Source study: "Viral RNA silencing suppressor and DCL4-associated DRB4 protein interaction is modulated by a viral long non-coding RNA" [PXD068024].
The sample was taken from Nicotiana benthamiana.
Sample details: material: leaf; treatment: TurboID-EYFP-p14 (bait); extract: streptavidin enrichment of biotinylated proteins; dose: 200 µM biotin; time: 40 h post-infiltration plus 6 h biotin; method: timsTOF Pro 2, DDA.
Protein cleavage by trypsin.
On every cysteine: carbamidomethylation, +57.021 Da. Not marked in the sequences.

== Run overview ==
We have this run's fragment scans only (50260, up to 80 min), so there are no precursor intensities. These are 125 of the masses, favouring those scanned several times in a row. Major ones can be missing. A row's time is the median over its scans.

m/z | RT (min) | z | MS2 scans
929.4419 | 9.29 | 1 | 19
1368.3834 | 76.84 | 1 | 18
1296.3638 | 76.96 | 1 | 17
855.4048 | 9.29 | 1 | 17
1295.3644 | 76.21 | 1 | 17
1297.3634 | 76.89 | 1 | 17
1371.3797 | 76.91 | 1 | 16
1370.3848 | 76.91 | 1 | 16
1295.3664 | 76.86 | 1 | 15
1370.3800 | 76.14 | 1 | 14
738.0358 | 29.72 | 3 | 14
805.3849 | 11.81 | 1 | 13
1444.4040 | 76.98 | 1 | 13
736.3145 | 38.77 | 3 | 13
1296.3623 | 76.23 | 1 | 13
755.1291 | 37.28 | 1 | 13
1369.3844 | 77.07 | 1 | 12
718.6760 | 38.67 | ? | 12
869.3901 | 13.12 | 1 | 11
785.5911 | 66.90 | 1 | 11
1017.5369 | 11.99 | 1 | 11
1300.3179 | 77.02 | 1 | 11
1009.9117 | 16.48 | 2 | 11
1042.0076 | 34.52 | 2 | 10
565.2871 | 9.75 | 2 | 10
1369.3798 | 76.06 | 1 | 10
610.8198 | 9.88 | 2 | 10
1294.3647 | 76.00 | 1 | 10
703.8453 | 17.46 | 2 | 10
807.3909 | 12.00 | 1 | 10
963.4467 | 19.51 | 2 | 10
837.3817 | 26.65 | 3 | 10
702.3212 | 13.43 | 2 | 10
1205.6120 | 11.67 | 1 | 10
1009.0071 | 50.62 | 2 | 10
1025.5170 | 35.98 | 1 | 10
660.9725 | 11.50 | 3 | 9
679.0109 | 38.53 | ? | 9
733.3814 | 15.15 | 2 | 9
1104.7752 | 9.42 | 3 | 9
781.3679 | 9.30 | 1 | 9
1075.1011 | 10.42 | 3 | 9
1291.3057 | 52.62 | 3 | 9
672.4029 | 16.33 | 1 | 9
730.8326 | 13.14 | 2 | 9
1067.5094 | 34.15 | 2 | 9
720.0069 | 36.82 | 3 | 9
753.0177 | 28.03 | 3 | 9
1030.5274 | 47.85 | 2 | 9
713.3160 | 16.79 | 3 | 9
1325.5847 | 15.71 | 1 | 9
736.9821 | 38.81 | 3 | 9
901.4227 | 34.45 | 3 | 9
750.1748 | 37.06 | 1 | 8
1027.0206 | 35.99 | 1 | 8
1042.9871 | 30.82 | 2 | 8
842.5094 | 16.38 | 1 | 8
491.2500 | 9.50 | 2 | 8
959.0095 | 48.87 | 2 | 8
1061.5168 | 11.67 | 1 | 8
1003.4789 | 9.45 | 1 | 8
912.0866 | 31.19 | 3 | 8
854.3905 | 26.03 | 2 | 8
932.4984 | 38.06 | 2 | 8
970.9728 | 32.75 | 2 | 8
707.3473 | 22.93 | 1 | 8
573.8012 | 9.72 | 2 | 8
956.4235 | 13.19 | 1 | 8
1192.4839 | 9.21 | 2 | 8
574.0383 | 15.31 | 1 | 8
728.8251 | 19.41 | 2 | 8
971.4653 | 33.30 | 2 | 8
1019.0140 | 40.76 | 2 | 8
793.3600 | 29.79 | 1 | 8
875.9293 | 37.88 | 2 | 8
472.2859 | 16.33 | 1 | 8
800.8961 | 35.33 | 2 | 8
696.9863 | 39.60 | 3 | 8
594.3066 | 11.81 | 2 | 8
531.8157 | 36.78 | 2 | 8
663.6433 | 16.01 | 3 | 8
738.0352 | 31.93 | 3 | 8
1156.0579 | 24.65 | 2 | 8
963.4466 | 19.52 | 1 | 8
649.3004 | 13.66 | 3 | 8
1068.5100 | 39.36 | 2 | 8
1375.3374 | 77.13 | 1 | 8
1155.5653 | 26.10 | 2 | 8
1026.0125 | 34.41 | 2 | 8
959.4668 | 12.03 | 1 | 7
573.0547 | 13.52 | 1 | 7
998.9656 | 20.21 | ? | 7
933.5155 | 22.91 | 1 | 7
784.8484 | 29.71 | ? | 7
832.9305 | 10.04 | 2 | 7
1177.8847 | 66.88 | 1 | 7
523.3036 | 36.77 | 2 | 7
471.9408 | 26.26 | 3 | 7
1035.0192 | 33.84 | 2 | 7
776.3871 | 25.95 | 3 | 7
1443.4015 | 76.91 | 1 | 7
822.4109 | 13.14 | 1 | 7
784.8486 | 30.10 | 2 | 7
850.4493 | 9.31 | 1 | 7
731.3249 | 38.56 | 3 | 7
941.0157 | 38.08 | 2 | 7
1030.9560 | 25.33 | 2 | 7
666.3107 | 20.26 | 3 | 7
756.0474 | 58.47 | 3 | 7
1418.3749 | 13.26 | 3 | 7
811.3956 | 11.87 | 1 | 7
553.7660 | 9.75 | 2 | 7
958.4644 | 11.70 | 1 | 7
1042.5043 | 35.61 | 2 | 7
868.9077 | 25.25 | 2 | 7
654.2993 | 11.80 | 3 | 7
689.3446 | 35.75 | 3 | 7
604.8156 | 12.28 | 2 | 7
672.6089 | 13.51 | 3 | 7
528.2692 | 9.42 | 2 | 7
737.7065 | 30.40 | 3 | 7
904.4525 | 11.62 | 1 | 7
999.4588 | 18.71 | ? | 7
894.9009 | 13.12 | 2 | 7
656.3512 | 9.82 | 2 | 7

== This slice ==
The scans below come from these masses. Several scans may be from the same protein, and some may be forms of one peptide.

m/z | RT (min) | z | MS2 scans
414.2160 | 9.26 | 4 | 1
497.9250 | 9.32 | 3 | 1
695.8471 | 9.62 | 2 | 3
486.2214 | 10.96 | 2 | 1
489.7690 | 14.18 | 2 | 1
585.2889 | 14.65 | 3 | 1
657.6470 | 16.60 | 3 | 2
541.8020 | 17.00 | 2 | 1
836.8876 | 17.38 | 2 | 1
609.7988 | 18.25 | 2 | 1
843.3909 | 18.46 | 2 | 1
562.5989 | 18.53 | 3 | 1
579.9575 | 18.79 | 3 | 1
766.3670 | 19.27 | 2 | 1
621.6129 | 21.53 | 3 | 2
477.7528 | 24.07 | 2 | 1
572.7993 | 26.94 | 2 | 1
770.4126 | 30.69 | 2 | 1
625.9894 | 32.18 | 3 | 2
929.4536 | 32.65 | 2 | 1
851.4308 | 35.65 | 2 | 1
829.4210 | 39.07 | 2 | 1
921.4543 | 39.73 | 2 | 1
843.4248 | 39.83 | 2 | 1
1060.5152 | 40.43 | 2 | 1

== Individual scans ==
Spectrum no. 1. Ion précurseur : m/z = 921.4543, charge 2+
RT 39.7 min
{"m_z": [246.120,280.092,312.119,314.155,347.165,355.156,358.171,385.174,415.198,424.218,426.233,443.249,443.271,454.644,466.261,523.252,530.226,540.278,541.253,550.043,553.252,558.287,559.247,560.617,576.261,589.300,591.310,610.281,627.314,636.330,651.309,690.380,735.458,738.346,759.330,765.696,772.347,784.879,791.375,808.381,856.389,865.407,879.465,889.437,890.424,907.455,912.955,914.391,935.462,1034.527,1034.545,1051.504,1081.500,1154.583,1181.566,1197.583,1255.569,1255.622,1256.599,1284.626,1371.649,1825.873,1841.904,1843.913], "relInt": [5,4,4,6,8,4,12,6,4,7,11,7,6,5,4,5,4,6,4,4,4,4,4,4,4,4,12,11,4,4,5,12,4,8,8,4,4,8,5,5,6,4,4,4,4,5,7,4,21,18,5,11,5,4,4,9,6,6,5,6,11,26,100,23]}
Fragment matches: 355.156 b4-NH3; 358.171 internal GSNV; 540.278 b6-H2O; 541.253 b6-NH3; 558.287 b6; 591.310 y5; 627.314 b7-H2O; 690.380 y6; 808.381 b8; 856.389 y16-NH3 2+; 889.437 b9-H2O; 890.424 b9-NH3; 907.455 b9; 912.955 p-NH3 2+; 935.462 y8; 1034.527 y9; 1197.583 y10; 1284.626 y11; 1371.649 y12; 1841.904 p
First choice: IGSNVSSYVNMVSDTLR 0.90

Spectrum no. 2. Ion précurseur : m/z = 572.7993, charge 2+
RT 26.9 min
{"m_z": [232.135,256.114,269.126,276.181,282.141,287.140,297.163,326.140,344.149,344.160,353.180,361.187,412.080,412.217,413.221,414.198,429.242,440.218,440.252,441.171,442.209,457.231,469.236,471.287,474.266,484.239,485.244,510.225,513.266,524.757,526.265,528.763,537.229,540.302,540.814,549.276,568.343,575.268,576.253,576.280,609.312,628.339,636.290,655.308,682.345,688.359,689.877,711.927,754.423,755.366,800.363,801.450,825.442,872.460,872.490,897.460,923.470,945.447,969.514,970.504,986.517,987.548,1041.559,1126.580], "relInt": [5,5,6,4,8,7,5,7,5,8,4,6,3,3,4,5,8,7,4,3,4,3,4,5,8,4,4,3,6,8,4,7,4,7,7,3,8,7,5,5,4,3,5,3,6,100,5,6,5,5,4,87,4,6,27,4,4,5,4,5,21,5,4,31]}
Fragment matches: 326.140 b4-H2O; 344.160 b4; 361.187 y3; 414.198 internal NALD; 440.218 b5-NH3; 457.231 internal DVLE; 474.266 y4; 485.244 y9-NH3 2+; 688.359 y6; 801.450 y7; 872.490 y8; 969.514 y9-NH3; 986.517 y9
First choice: GTNALDVLEGR 0.99

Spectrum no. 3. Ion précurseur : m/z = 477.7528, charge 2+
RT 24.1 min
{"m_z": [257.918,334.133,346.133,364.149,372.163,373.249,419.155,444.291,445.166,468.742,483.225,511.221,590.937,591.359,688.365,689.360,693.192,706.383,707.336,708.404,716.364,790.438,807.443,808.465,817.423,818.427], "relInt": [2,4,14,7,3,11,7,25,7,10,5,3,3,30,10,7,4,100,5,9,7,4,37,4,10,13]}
Fragment matches: 346.133 b3-H2O; 364.149 b3; 373.249 y3; 444.291 y4; 468.742 p-H2O 2+; 483.225 a4; 511.221 b4; 591.359 y5; 688.365 y6-H2O; 689.360 y6-NH3; 706.383 y6; 807.443 y7
First choice: FTDFAVVR 0.99

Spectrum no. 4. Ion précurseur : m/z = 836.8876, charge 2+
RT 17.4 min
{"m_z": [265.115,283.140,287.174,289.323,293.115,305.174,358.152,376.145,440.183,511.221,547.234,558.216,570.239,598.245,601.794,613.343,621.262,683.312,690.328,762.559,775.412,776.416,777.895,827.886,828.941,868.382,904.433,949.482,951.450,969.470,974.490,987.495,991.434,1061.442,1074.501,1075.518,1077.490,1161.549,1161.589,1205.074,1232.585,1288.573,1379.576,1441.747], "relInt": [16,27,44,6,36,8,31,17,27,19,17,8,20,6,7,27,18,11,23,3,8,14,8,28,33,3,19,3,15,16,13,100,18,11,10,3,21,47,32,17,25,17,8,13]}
Fragment matches: 265.115 a2; 287.174 y3-H2O; 293.115 b2; 358.152 internal YGH; 440.183 b3; 511.221 b4; 598.245 b5; 683.312 internal PDYGHL; 690.328 y13 2+; 775.412 y7; 776.416 y7 isotope; 827.886 p-NH3 2+; 969.470 y9-H2O; 987.495 y9; 1074.501 y10; 1161.549 y11; 1232.585 y12
First choice: EYFASSPDYGHLASK isolated at M+1 0.90

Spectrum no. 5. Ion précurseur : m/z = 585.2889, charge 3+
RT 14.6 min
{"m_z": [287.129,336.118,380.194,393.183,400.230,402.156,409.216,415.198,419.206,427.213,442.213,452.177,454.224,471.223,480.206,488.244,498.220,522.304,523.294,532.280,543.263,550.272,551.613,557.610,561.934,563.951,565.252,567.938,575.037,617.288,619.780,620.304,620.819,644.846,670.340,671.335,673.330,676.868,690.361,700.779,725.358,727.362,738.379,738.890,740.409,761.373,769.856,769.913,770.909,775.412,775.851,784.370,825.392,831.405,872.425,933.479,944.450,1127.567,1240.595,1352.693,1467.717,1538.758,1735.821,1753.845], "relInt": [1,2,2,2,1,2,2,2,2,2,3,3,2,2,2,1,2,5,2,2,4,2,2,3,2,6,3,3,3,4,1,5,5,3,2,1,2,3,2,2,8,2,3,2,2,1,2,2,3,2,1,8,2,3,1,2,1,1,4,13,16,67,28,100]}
Fragment matches: 402.156 b4; 409.216 y3; 427.213 b8-H2O 2+; 442.213 y7 2+; 498.220 b5-NH3; 522.304 y4; 543.263 b10 2+; 563.951 p-CH4SO 3+; 620.304 y10 2+; 673.330 b12 2+; 725.358 y12-H2O 2+; 761.373 y13-NH3 2+; 784.370 y6; 825.392 y14-NH3 2+; 933.479 y8-CH4SO; 1352.693 y11; 1467.717 y12; 1538.758 y13; 1753.845 p
First choice: SQADINKNVDM[Oxidation]IYAR 0.99

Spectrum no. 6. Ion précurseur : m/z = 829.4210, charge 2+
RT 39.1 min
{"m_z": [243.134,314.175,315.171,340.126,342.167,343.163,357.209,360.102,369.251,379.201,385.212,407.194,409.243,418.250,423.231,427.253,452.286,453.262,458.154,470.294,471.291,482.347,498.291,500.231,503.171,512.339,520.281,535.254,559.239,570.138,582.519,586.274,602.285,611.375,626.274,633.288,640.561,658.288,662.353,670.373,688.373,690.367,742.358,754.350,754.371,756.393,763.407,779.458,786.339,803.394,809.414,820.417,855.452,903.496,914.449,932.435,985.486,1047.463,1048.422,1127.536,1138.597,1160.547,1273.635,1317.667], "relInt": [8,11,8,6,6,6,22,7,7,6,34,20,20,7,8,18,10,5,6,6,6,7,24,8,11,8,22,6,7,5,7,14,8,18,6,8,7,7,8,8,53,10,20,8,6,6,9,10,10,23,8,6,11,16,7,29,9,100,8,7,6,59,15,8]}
Fragment matches: 243.134 internal EL; 360.102 internal DED; 385.212 b4; 407.194 y3; 427.253 internal LAEL; 470.294 a5; 498.291 b5; 520.281 y4; 611.375 b6; 688.373 y6; 803.394 y7; 820.417 p-H2O 2+; 855.452 b8; 932.435 y8; 1047.463 y9; 1160.547 y10; 1273.635 y11
First choice: ALAELLDEDPALMEK 0.99

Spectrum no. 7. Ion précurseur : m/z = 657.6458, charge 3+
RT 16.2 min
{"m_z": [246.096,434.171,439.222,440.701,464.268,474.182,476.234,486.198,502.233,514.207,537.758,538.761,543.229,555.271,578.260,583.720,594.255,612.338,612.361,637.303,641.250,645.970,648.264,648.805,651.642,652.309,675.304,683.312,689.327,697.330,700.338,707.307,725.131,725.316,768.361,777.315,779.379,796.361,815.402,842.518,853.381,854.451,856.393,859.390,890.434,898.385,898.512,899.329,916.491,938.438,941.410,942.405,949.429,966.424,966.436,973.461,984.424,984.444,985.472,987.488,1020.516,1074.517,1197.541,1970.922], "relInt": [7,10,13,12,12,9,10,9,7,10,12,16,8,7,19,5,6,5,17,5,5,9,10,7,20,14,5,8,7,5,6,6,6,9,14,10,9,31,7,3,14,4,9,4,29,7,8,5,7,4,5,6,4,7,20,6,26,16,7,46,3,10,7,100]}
Fragment matches: 440.701 b7-NH3 2+; 537.758 y10 2+; 578.260 b4; 612.338 y6; 651.642 p-H2O 3+; 683.312 internal PDYGHL; 697.330 y13 2+; 707.307 b5-H2O; 725.316 b5; 768.361 a6; 796.361 b6; 890.434 y8; 966.436 b8-H2O; 984.444 b8; 987.488 y9; 1074.517 y10; 1970.922 p
First choice: EREYFATSPDYGHLASK 0.90

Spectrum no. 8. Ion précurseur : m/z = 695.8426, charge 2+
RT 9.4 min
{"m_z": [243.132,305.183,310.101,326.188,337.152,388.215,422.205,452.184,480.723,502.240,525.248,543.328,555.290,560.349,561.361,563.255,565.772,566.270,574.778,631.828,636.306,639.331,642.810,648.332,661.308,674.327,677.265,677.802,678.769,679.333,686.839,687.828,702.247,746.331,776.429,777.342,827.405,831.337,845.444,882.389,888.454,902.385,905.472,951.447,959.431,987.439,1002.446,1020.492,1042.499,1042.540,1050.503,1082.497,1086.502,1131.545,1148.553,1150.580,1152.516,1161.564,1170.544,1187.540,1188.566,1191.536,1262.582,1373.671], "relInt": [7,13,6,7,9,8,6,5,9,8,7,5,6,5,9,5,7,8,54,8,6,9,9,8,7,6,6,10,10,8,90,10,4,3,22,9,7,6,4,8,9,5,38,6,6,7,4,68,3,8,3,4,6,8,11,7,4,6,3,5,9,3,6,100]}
Fragment matches: 243.132 b2; 305.183 y3; 502.240 y9-NH3 2+; 543.328 y5-NH3; 560.349 y5; 565.772 y10-H2O 2+; 566.270 y10-NH3 2+; 574.778 y10 2+; 686.839 p-H2O 2+; 776.429 y7; 831.337 b7; 888.454 y8-NH3; 905.472 y8; 987.439 b8; 1020.492 y9; 1086.502 b9; 1131.545 y10-NH3; 1148.553 y10; 1170.544 b10-NH3; 1187.540 b10
First choice: EIQDETDRVTGK 0.99

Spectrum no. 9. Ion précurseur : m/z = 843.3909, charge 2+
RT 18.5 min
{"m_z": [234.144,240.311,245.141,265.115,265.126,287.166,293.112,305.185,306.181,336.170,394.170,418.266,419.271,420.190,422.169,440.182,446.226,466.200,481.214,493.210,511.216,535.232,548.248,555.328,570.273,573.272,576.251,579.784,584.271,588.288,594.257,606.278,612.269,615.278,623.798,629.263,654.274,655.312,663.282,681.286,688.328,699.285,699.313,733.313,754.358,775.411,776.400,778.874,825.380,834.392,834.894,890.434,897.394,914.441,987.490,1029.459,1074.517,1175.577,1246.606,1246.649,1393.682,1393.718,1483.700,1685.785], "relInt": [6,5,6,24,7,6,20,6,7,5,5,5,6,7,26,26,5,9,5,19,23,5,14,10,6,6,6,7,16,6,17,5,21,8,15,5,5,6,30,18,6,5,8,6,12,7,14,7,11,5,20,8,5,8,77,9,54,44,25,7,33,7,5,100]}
Relative to scan 7, the neutral mass is about 285.15 Da lighter. Recurring here: that scan's y8, y9 and y10. Shifted by that mass: that scan's b4 to 293.112 (b2 here), b6 to 511.216 (b4 here), b8 to 699.285 (b6 here).
Fragment matches: 234.144 y2; 265.115 a2; 287.166 y3-H2O; 293.112 b2; 305.185 y3; 418.266 y4; 422.169 b3-H2O; 440.182 b3; 493.210 b4-H2O; 511.216 b4; 555.328 y5; 579.784 y11-NH3 2+; 584.271 a5; 588.288 y11 2+; 594.257 b5-H2O; 612.269 b5; 623.798 y12 2+; 681.286 b6-H2O; 688.328 y13-H2O 2+; 699.285 b6; 775.411 y7; 778.874 y14 2+; 834.392 p-H2O 2+; 834.894 p-NH3 2+; 890.434 y8; 987.490 y9; 1074.517 y10; 1175.577 y11; 1246.606 y12; 1393.682 y13; 1685.785 p
First choice: EYFATSPDYGHLASK 0.99

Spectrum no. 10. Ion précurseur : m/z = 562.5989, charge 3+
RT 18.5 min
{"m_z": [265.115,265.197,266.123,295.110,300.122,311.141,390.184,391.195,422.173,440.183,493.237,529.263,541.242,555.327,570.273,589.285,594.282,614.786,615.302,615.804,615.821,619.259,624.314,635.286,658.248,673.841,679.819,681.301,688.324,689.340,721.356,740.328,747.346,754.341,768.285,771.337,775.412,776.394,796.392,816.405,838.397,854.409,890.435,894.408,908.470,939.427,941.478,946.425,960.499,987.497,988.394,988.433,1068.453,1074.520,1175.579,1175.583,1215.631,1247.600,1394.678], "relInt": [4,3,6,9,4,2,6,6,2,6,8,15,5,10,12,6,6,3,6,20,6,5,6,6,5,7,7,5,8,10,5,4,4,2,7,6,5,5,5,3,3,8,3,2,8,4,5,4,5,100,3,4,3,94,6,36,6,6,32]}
Same neutral mass as scan 9, in a different charge state and at about the same time. The peaks in common include that scan's b3, y5, y7, y8, y9, y10 and y11.
Fragment matches: 265.115 a2; 300.122 internal SPD; 311.141 internal YF; 422.173 b3-H2O; 440.183 b3; 555.327 y5; 615.302 y12-NH3 2+; 681.301 b6-H2O; 688.324 y13-H2O 2+; 775.412 y7; 890.435 y8; 987.497 y9; 1074.520 y10; 1175.579 y11
First choice: EYFATSPDYGHLASK 0.99

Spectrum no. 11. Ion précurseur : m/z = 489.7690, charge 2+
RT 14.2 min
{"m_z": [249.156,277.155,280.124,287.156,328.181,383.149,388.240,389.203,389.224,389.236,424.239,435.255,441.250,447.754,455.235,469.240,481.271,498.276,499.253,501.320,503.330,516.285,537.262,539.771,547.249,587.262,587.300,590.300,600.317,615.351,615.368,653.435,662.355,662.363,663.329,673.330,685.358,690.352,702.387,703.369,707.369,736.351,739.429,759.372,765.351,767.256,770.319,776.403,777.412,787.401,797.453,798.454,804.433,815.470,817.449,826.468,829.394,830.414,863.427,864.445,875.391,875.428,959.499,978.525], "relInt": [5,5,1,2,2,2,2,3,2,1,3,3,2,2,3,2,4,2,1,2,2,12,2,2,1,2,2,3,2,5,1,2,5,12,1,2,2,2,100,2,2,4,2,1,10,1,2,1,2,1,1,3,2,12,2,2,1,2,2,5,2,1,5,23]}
Fragment matches: 249.156 a2; 277.155 b2; 498.276 y4-H2O; 499.253 y4-NH3; 516.285 y4; 615.351 y5; 685.358 y6-NH3; 702.387 y6; 787.401 b7-NH3; 797.453 y7-H2O; 798.454 y7-NH3; 804.433 b7; 815.470 y7
First choice: YLSVQNVR 0.99

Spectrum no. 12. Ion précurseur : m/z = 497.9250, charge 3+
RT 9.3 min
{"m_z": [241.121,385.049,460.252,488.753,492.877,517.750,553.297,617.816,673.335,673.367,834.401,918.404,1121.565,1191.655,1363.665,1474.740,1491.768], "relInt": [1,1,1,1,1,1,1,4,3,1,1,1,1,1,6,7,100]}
Fragment matches: 241.121 b2-NH3; 460.252 y8 2+; 517.750 y9 2+; 617.816 y11 2+; 673.335 b12 2+; 918.404 b8; 1121.565 y10; 1363.665 y12; 1491.768 p
First choice: KEISDETDRITGK 0.90

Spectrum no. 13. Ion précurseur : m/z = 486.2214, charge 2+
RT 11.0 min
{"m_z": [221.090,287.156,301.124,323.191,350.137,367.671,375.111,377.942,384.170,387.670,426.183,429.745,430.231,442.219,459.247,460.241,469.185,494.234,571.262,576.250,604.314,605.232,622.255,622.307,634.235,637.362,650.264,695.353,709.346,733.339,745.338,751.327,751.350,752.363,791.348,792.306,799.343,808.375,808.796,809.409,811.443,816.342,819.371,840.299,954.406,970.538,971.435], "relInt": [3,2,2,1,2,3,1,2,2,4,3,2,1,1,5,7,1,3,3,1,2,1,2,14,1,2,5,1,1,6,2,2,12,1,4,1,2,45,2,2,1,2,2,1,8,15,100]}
Fragment matches: 221.090 b2; 350.137 b3; 367.671 y5-NH3 2+; 442.219 y3-NH3; 459.247 y3; 622.307 y4; 650.264 b5; 733.339 y5-H2O; 751.350 y5; 791.348 y6-NH3; 808.375 y6; 971.435 p
First choice: YGEYHFR 0.99

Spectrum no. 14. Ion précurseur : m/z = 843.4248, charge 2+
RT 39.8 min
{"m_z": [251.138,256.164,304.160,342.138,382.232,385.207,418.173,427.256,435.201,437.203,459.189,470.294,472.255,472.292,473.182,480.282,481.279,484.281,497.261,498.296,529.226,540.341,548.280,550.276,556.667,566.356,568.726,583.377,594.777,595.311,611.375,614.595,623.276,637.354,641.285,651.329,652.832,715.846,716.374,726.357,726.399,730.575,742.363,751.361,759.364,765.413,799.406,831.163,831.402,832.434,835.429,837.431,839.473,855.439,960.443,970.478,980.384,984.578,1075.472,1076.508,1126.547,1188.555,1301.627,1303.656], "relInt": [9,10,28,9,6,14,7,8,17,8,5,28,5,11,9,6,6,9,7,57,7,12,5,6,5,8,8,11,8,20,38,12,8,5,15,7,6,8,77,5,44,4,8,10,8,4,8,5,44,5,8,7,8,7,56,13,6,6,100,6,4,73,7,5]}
Fragment matches: 256.164 b3; 304.160 y2; 385.207 b4; 418.173 y3-NH3; 427.256 internal LAEL; 435.201 y3; 470.294 a5; 480.282 b5-H2O; 498.296 b5; 529.226 y9-H2O 2+; 548.280 y4; 583.377 a6; 594.777 y10 2+; 611.375 b6; 651.329 y11 2+; 715.846 y12 2+; 716.374 y6; 726.399 b7; 742.363 y13-H2O 2+; 751.361 y13 2+; 831.402 y7; 837.431 b8-H2O; 855.439 b8; 960.443 y8; 970.478 b9; 1075.472 y9; 1188.555 y10; 1301.627 y11
First choice: ALAELLDEDPALMER 0.99

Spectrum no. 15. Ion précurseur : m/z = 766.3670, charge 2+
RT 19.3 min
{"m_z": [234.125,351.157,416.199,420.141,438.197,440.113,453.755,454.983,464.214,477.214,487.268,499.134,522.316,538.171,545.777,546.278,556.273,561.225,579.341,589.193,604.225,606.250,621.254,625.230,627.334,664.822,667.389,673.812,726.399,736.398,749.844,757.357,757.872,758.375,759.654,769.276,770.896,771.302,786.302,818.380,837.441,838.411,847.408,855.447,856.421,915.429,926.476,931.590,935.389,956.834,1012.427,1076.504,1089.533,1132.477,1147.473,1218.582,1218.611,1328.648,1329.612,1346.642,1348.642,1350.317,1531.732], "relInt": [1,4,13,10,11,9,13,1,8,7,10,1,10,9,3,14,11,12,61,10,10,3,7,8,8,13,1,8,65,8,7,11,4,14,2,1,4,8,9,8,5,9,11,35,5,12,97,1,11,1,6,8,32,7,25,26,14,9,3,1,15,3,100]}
Fragment matches: 522.316 y4; 579.341 y5; 606.250 b5; 664.822 y11-H2O 2+; 673.812 y11 2+; 726.399 y6; 757.357 p-H2O 2+; 837.441 y7-H2O; 838.411 y7-NH3; 855.447 y7; 926.476 y8; 935.389 b8-H2O; 1089.533 y9; 1147.473 b10; 1218.582 y10; 1328.648 y11-H2O; 1329.612 y11-NH3; 1346.642 y11
First choice: GQQEYAEFGHLPR 0.99

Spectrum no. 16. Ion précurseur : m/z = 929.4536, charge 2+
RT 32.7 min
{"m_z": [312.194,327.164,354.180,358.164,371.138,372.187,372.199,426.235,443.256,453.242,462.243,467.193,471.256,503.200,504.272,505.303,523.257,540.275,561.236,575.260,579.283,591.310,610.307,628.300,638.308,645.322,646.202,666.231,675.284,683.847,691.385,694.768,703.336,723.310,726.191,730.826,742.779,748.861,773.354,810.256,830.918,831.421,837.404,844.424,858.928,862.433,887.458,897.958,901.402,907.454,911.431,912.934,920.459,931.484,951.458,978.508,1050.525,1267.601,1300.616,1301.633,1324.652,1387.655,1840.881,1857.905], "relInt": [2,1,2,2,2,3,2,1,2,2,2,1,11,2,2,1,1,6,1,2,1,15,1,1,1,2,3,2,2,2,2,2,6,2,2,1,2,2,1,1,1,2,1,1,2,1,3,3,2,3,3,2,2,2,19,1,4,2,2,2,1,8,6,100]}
Relative to scan 1, the neutral mass is about 16.00 Da heavier. The peaks in common include that scan's b9 and y5. Moved by the same mass: that scan's y8 to 951.458, y9 to 1050.525, y11 to 1300.616, y12 to 1387.655.
Fragment matches: 354.180 b4-H2O; 372.187 b4; 453.242 b5-H2O; 471.256 b5; 504.272 y4; 540.275 b6-H2O; 591.310 y5; 628.300 b7-NH3; 645.322 b7; 837.404 y7; 887.458 y8-CH4SO; 907.454 b9; 920.459 p-H2O 2+; 951.458 y8; 1050.525 y9; 1267.601 b12; 1300.616 y11; 1387.655 y12; 1857.905 p
First choice: IGSNVSSYVNM[Oxidation]VSDTLR 0.99

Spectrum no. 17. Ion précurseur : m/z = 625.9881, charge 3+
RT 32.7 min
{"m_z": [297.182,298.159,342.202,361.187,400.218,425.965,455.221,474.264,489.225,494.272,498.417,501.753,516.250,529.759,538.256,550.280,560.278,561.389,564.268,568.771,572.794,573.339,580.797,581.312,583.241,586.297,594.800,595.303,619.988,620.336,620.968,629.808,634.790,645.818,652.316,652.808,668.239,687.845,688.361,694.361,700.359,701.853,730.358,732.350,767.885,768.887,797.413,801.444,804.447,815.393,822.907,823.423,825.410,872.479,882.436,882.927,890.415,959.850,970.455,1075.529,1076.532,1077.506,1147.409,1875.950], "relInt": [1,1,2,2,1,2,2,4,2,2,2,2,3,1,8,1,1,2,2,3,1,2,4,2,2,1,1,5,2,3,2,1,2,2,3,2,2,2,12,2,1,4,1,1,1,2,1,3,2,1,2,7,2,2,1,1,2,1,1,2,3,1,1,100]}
Relative to scan 2, this peptide measures about 731.36 Da heavier. The peaks in common include scan 2's y3, y4, y6, y7 and y8. Shifted by that mass: that scan's b4 to 1075.529 (b10 here).
Fragment matches: 342.202 b3; 361.187 y3; 400.218 internal TNAL; 474.264 y4; 538.256 b10 2+; 572.794 y11 2+; 573.339 y5; 586.297 b11-NH3 2+; 594.800 b11 2+; 619.988 p-H2O 3+; 652.316 b12 2+; 688.361 y6; 694.361 y13 2+; 701.853 b13 2+; 732.350 b6; 767.885 y14 2+; 801.444 y7; 822.907 b15 2+; 872.479 y8; 890.415 b8; 1075.529 b10; 1076.532 b10 isotope; 1875.950 p
First choice: LDLM[Oxidation]DKGTNALDVLEGR 0.99

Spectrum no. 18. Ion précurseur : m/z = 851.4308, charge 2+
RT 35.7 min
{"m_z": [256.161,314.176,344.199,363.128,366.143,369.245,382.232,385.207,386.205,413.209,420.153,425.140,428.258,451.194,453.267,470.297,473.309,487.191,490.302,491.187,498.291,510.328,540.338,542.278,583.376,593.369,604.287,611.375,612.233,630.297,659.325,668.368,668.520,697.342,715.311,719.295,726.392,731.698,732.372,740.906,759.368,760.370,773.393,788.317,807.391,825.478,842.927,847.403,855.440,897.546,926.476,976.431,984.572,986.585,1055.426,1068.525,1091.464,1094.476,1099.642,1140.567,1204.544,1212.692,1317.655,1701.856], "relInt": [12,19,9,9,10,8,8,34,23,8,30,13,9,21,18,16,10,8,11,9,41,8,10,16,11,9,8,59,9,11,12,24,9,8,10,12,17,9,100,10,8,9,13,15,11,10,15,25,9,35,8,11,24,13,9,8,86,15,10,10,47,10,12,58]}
Compared with scan 14, the neutral mass is about 16.01 Da heavier. Recurring here: that scan's b3, b4, b5, b6, b7 and b8. Shifted by that mass: that scan's y6 to 732.372, y7 to 847.403, y9 to 1091.464, y10 to 1204.544, y11 to 1317.655.
Fragment matches: 256.161 b3; 385.207 b4; 451.194 y3; 470.297 a5; 498.291 b5; 583.376 a6; 593.369 b6-H2O; 611.375 b6; 659.325 y11 2+; 668.368 y6-CH4SO; 726.392 b7; 732.372 y6; 759.368 y13 2+; 807.391 y14-NH3 2+; 847.403 y7; 855.440 b8; 976.431 y8; 1091.464 y9; 1204.544 y10; 1317.655 y11
First choice: ALAELLDEDPALM[Oxidation]ER 0.90

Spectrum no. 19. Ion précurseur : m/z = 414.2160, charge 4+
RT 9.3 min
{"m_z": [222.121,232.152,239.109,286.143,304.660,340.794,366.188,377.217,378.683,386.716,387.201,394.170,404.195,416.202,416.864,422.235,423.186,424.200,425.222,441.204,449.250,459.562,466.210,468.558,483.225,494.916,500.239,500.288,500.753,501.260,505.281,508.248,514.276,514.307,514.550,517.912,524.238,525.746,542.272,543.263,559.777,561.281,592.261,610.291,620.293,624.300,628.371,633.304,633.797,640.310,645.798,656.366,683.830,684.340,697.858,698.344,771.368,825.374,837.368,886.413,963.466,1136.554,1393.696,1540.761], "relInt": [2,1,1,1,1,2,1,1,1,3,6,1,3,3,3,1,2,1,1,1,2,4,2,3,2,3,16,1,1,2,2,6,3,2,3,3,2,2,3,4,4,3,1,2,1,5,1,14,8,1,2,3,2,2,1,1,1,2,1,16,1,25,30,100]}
Fragment matches: 500.288 b4-H2O; 542.272 internal FKEH; 559.777 y11-H2O 2+; 624.300 y12-H2O 2+; 633.304 y12 2+; 886.413 y9; 1136.554 y11; 1393.696 y13; 1540.761 y14
First choice: IFKEHLDGGRPGGDR 0.90

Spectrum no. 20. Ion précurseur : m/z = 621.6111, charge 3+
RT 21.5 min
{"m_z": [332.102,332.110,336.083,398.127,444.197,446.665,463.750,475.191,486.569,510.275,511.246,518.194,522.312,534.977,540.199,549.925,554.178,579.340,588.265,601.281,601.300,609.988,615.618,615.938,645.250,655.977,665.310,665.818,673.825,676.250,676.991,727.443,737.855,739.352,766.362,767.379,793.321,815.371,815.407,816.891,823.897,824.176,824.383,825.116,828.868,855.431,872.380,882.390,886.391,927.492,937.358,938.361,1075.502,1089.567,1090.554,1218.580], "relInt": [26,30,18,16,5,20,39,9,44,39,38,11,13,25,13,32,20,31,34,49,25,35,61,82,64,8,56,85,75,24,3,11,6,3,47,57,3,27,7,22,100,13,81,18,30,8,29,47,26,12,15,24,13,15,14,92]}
Compared with scan 15, this peptide measures about 331.09 Da heavier. The peaks in common include scan 15's y4, y5, y7, y10 and y11 2+. Moved by the same mass: scan 15's b5 to 937.358 (b8 here).
Fragment matches: 332.110 b3; 463.750 y8 2+; 511.246 y13 3+; 522.312 y4; 579.340 y5; 601.281 y10-NH3 2+; 615.618 p-H2O 3+; 615.938 p-NH3 3+; 645.250 b6; 665.310 y11-NH3 2+; 665.818 y11-NH3 2+ isotope; 673.825 y11 2+; 737.855 y12 2+; 766.362 y13 2+; 815.371 y14-NH3 2+; 823.897 y14 2+; 855.431 y7; 872.380 y15-H2O 2+; 937.358 b8; 1089.567 y9; 1218.580 y10
First choice: TDDGQQEYAEFGHLPR 0.99

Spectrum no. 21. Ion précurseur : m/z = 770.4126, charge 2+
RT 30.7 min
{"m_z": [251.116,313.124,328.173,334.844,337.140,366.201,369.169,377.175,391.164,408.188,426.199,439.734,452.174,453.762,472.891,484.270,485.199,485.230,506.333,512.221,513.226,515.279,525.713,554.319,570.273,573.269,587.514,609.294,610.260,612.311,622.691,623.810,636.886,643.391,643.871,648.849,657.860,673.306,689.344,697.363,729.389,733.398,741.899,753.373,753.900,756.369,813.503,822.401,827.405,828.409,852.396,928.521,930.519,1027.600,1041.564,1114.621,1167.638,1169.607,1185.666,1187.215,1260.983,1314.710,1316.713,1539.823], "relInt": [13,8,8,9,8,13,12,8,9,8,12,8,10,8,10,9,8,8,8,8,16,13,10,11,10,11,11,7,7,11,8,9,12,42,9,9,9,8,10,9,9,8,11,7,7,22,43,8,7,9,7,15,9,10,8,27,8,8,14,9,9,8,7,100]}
Fragment matches: 408.188 b5-H2O; 426.199 b5; 506.333 y4; 513.226 b6; 612.311 b7; 643.391 y5; 648.849 y12-H2O 2+; 657.860 y12 2+; 697.363 b14 2+; 733.398 y14-NH3 2+; 741.899 y14 2+; 813.503 y7; 928.521 y8; 1027.600 y9; 1114.621 y10; 1167.638 y11-H2O; 1185.666 y11; 1314.710 y12; 1539.823 p
First choice: GPAEASVDAVHFVLK 0.99

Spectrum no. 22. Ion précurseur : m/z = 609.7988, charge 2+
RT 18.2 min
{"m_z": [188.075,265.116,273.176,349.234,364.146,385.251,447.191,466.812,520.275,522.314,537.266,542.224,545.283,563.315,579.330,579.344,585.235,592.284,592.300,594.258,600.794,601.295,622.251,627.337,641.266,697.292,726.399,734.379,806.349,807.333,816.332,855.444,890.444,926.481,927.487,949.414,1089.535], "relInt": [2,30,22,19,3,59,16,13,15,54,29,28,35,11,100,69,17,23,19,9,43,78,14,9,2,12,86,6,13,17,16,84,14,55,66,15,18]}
Compared with scan 15, this peptide measures about 313.14 Da lighter. The peaks in common include that scan's y4, y5, y6, y7, y8 and y9.
Fragment matches: 265.116 a2; 364.146 b3; 385.251 y3; 522.314 y4; 545.283 y9 2+; 579.330 y5; 600.794 p-H2O 2+; 601.295 p-NH3 2+; 622.251 b5-H2O; 697.292 b6; 726.399 y6; 816.332 b7-H2O; 855.444 y7; 926.481 y8; 1089.535 y9
First choice: EYAEFGHLPR 0.99

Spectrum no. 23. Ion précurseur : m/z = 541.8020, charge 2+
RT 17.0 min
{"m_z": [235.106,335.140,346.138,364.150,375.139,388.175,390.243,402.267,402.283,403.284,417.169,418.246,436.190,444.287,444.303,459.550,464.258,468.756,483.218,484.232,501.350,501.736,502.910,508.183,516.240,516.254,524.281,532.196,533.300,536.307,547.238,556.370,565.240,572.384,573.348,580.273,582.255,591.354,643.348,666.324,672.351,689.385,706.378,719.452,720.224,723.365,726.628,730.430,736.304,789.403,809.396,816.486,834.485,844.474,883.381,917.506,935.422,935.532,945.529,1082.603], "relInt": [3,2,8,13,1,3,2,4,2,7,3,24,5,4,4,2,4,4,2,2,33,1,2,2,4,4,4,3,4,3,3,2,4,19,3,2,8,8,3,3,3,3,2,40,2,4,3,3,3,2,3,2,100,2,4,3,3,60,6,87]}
Compared with scan 3, the neutral mass is about 128.10 Da heavier. Recurring here: that scan's b3. Moved by the same mass: scan 3's y3 to 501.350 (y4 here), y4 to 572.384 (y5 here), y5 to 719.452 (y6 here), y6 to 834.485 (y7 here), y7 to 935.532 (y8 here).
Fragment matches: 346.138 b3-H2O; 364.150 b3; 402.283 y3; 468.756 b8 2+; 501.350 y4; 572.384 y5; 582.255 b5; 719.452 y6; 834.485 y7; 917.506 y8-H2O; 935.532 y8; 1082.603 p
First choice: FTDFAVVRK 0.99

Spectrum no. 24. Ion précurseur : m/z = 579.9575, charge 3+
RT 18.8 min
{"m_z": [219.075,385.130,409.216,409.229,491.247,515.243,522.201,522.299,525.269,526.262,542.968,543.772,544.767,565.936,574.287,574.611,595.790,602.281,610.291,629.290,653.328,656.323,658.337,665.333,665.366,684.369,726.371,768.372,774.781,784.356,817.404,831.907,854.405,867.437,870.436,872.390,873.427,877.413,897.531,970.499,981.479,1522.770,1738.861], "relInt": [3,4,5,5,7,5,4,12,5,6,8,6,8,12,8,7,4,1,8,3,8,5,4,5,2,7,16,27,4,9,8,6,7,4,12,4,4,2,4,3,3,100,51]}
Compared with scan 5, this peptide measures about 15.99 Da lighter. Shared peaks include scan 5's y3 and y4. Shifted by that mass, divided by the ion's charge: scan 5's b12 2+ to 665.333, y6 to 768.372, y13 to 1522.770.
Fragment matches: 385.130 b4-NH3; 409.216 y3; 491.247 y8 2+; 515.243 b5; 522.299 y4; 574.287 p-NH3 3+; 629.290 b6; 656.323 b12-H2O 2+; 665.333 b12 2+; 726.371 y12 2+; 768.372 y6; 817.404 y14-NH3 2+; 854.405 b8-NH3; 867.437 y7; 970.499 b9; 981.479 y8; 1522.770 y13
First choice: SQADINKNVDMIYAR 0.99

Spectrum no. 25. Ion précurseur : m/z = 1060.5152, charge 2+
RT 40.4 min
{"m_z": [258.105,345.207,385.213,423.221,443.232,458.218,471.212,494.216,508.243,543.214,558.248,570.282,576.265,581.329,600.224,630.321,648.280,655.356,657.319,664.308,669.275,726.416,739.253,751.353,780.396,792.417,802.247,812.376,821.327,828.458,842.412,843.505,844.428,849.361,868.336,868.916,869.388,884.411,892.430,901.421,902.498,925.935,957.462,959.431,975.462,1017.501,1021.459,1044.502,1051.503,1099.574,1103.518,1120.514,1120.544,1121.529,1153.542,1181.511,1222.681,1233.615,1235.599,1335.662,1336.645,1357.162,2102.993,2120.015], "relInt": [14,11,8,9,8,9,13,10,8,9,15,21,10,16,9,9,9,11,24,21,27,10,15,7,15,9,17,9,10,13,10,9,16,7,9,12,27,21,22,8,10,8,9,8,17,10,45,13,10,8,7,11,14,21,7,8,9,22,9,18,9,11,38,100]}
Fragment matches: 385.213 b4; 570.282 b6; 657.319 b7; 664.308 y5; 869.388 b9-H2O; 892.430 y7; 925.935 y16 2+; 957.462 y8-CH4SO; 975.462 y17 2+; 1021.459 y8; 1051.503 p-H2O 2+; 1099.574 b11; 1103.518 y9-NH3; 1120.544 y9; 1233.615 y10; 2120.015 p
First choice: VAVDGQSETIVEDIENM[Oxidation]VR 0.99

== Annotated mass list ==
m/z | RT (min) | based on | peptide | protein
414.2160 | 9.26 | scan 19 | IFKEHLDGGRPGGDR | Dynamin-related protein 1E-like (A0A1U7YAG0)
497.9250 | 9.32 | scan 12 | KEISDETDRITGK | Dynamin-related protein 1E-like (A0A1U7YAG0)
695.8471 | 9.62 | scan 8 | EIQDETDRVTGK | a variant or close relative of Dynamin-related protein 1E-like (A0A1U7YAG0)
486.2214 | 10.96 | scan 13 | YGEYHFR | Dynamin-related protein 1E-like (A0A1U7YAG0)
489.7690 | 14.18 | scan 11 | YLSVQNVR | Dynamin-related protein 1E-like (A0A1U7YAG0)
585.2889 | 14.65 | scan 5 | SQADINKNVDM[Oxidation]IYAR | Dynamin-related protein 1E-like (A0A1U7YAG0)
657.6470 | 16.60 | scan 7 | EREYFATSPDYGHLASK | Dynamin-related protein 1E-like (A0A1U7YAG0)
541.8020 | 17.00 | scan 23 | FTDFAVVRK | Dynamin-related protein 1E-like (A0A1U7YAG0)
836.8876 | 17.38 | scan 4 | EYFASSPDYGHLASK isolated at M+1 | a variant or close relative of Dynamin-related protein 1E-like (A0A1U7YAG0)
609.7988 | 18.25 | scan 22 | EYAEFGHLPR | Dynamin-related protein 1E-like (A0A1U7YAG0)
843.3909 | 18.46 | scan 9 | EYFATSPDYGHLASK | Dynamin-related protein 1E-like (A0A1U7YAG0)
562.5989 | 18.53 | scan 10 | EYFATSPDYGHLASK | Dynamin-related protein 1E-like (A0A1U7YAG0)
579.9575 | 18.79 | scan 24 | SQADINKNVDMIYAR | Dynamin-related protein 1E-like (A0A1U7YAG0)
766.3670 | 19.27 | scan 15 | GQQEYAEFGHLPR | Dynamin-related protein 1E-like (A0A1U7YAG0)
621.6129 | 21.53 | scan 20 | TDDGQQEYAEFGHLPR | Dynamin-related protein 1E-like (A0A1U7YAG0)
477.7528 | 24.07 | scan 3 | FTDFAVVR | Dynamin-related protein 1E-like (A0A1U7YAG0)
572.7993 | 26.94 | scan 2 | GTNALDVLEGR | Dynamin-related protein 1E-like (A0A1U7YAG0)
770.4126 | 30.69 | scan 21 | GPAEASVDAVHFVLK | Dynamin-related protein 1E-like (A0A1U7YAG0)
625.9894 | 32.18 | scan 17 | LDLM[Oxidation]DKGTNALDVLEGR | Dynamin-related protein 1E-like (A0A1U7YAG0)
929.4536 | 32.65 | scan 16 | IGSNVSSYVNM[Oxidation]VSDTLR | Dynamin-related protein 1E-like (A0A1U7YAG0)
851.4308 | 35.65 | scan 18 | ALAELLDEDPALM[Oxidation]ER | Dynamin-related protein 1E-like (A0A1U7YAG0)
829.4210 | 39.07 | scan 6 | ALAELLDEDPALMEK | a variant or close relative of Dynamin-related protein 1E-like (A0A1U7YAG0)
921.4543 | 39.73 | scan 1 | IGSNVSSYVNMVSDTLR | Dynamin-related protein 1E-like (A0A1U7YAG0)
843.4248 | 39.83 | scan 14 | ALAELLDEDPALMER | Dynamin-related protein 1E-like (A0A1U7YAG0)
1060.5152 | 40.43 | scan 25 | VAVDGQSETIVEDIENM[Oxidation]VR | Dynamin-related protein 1E-like (A0A1U7YAG0)

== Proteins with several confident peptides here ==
- Scans 1, 2, 3, 4, 5, 6, 7, 8, 9, 10, 11, 12, 13, 14, 15, 16, 17, 18, 19, 20, 21, 22, 23, 24 and 25: 21 peptides of Dynamin-related protein 1E-like (LOC104245072, A0A1U7YAG0, Nicotiana sylvestris) or of its close relatives.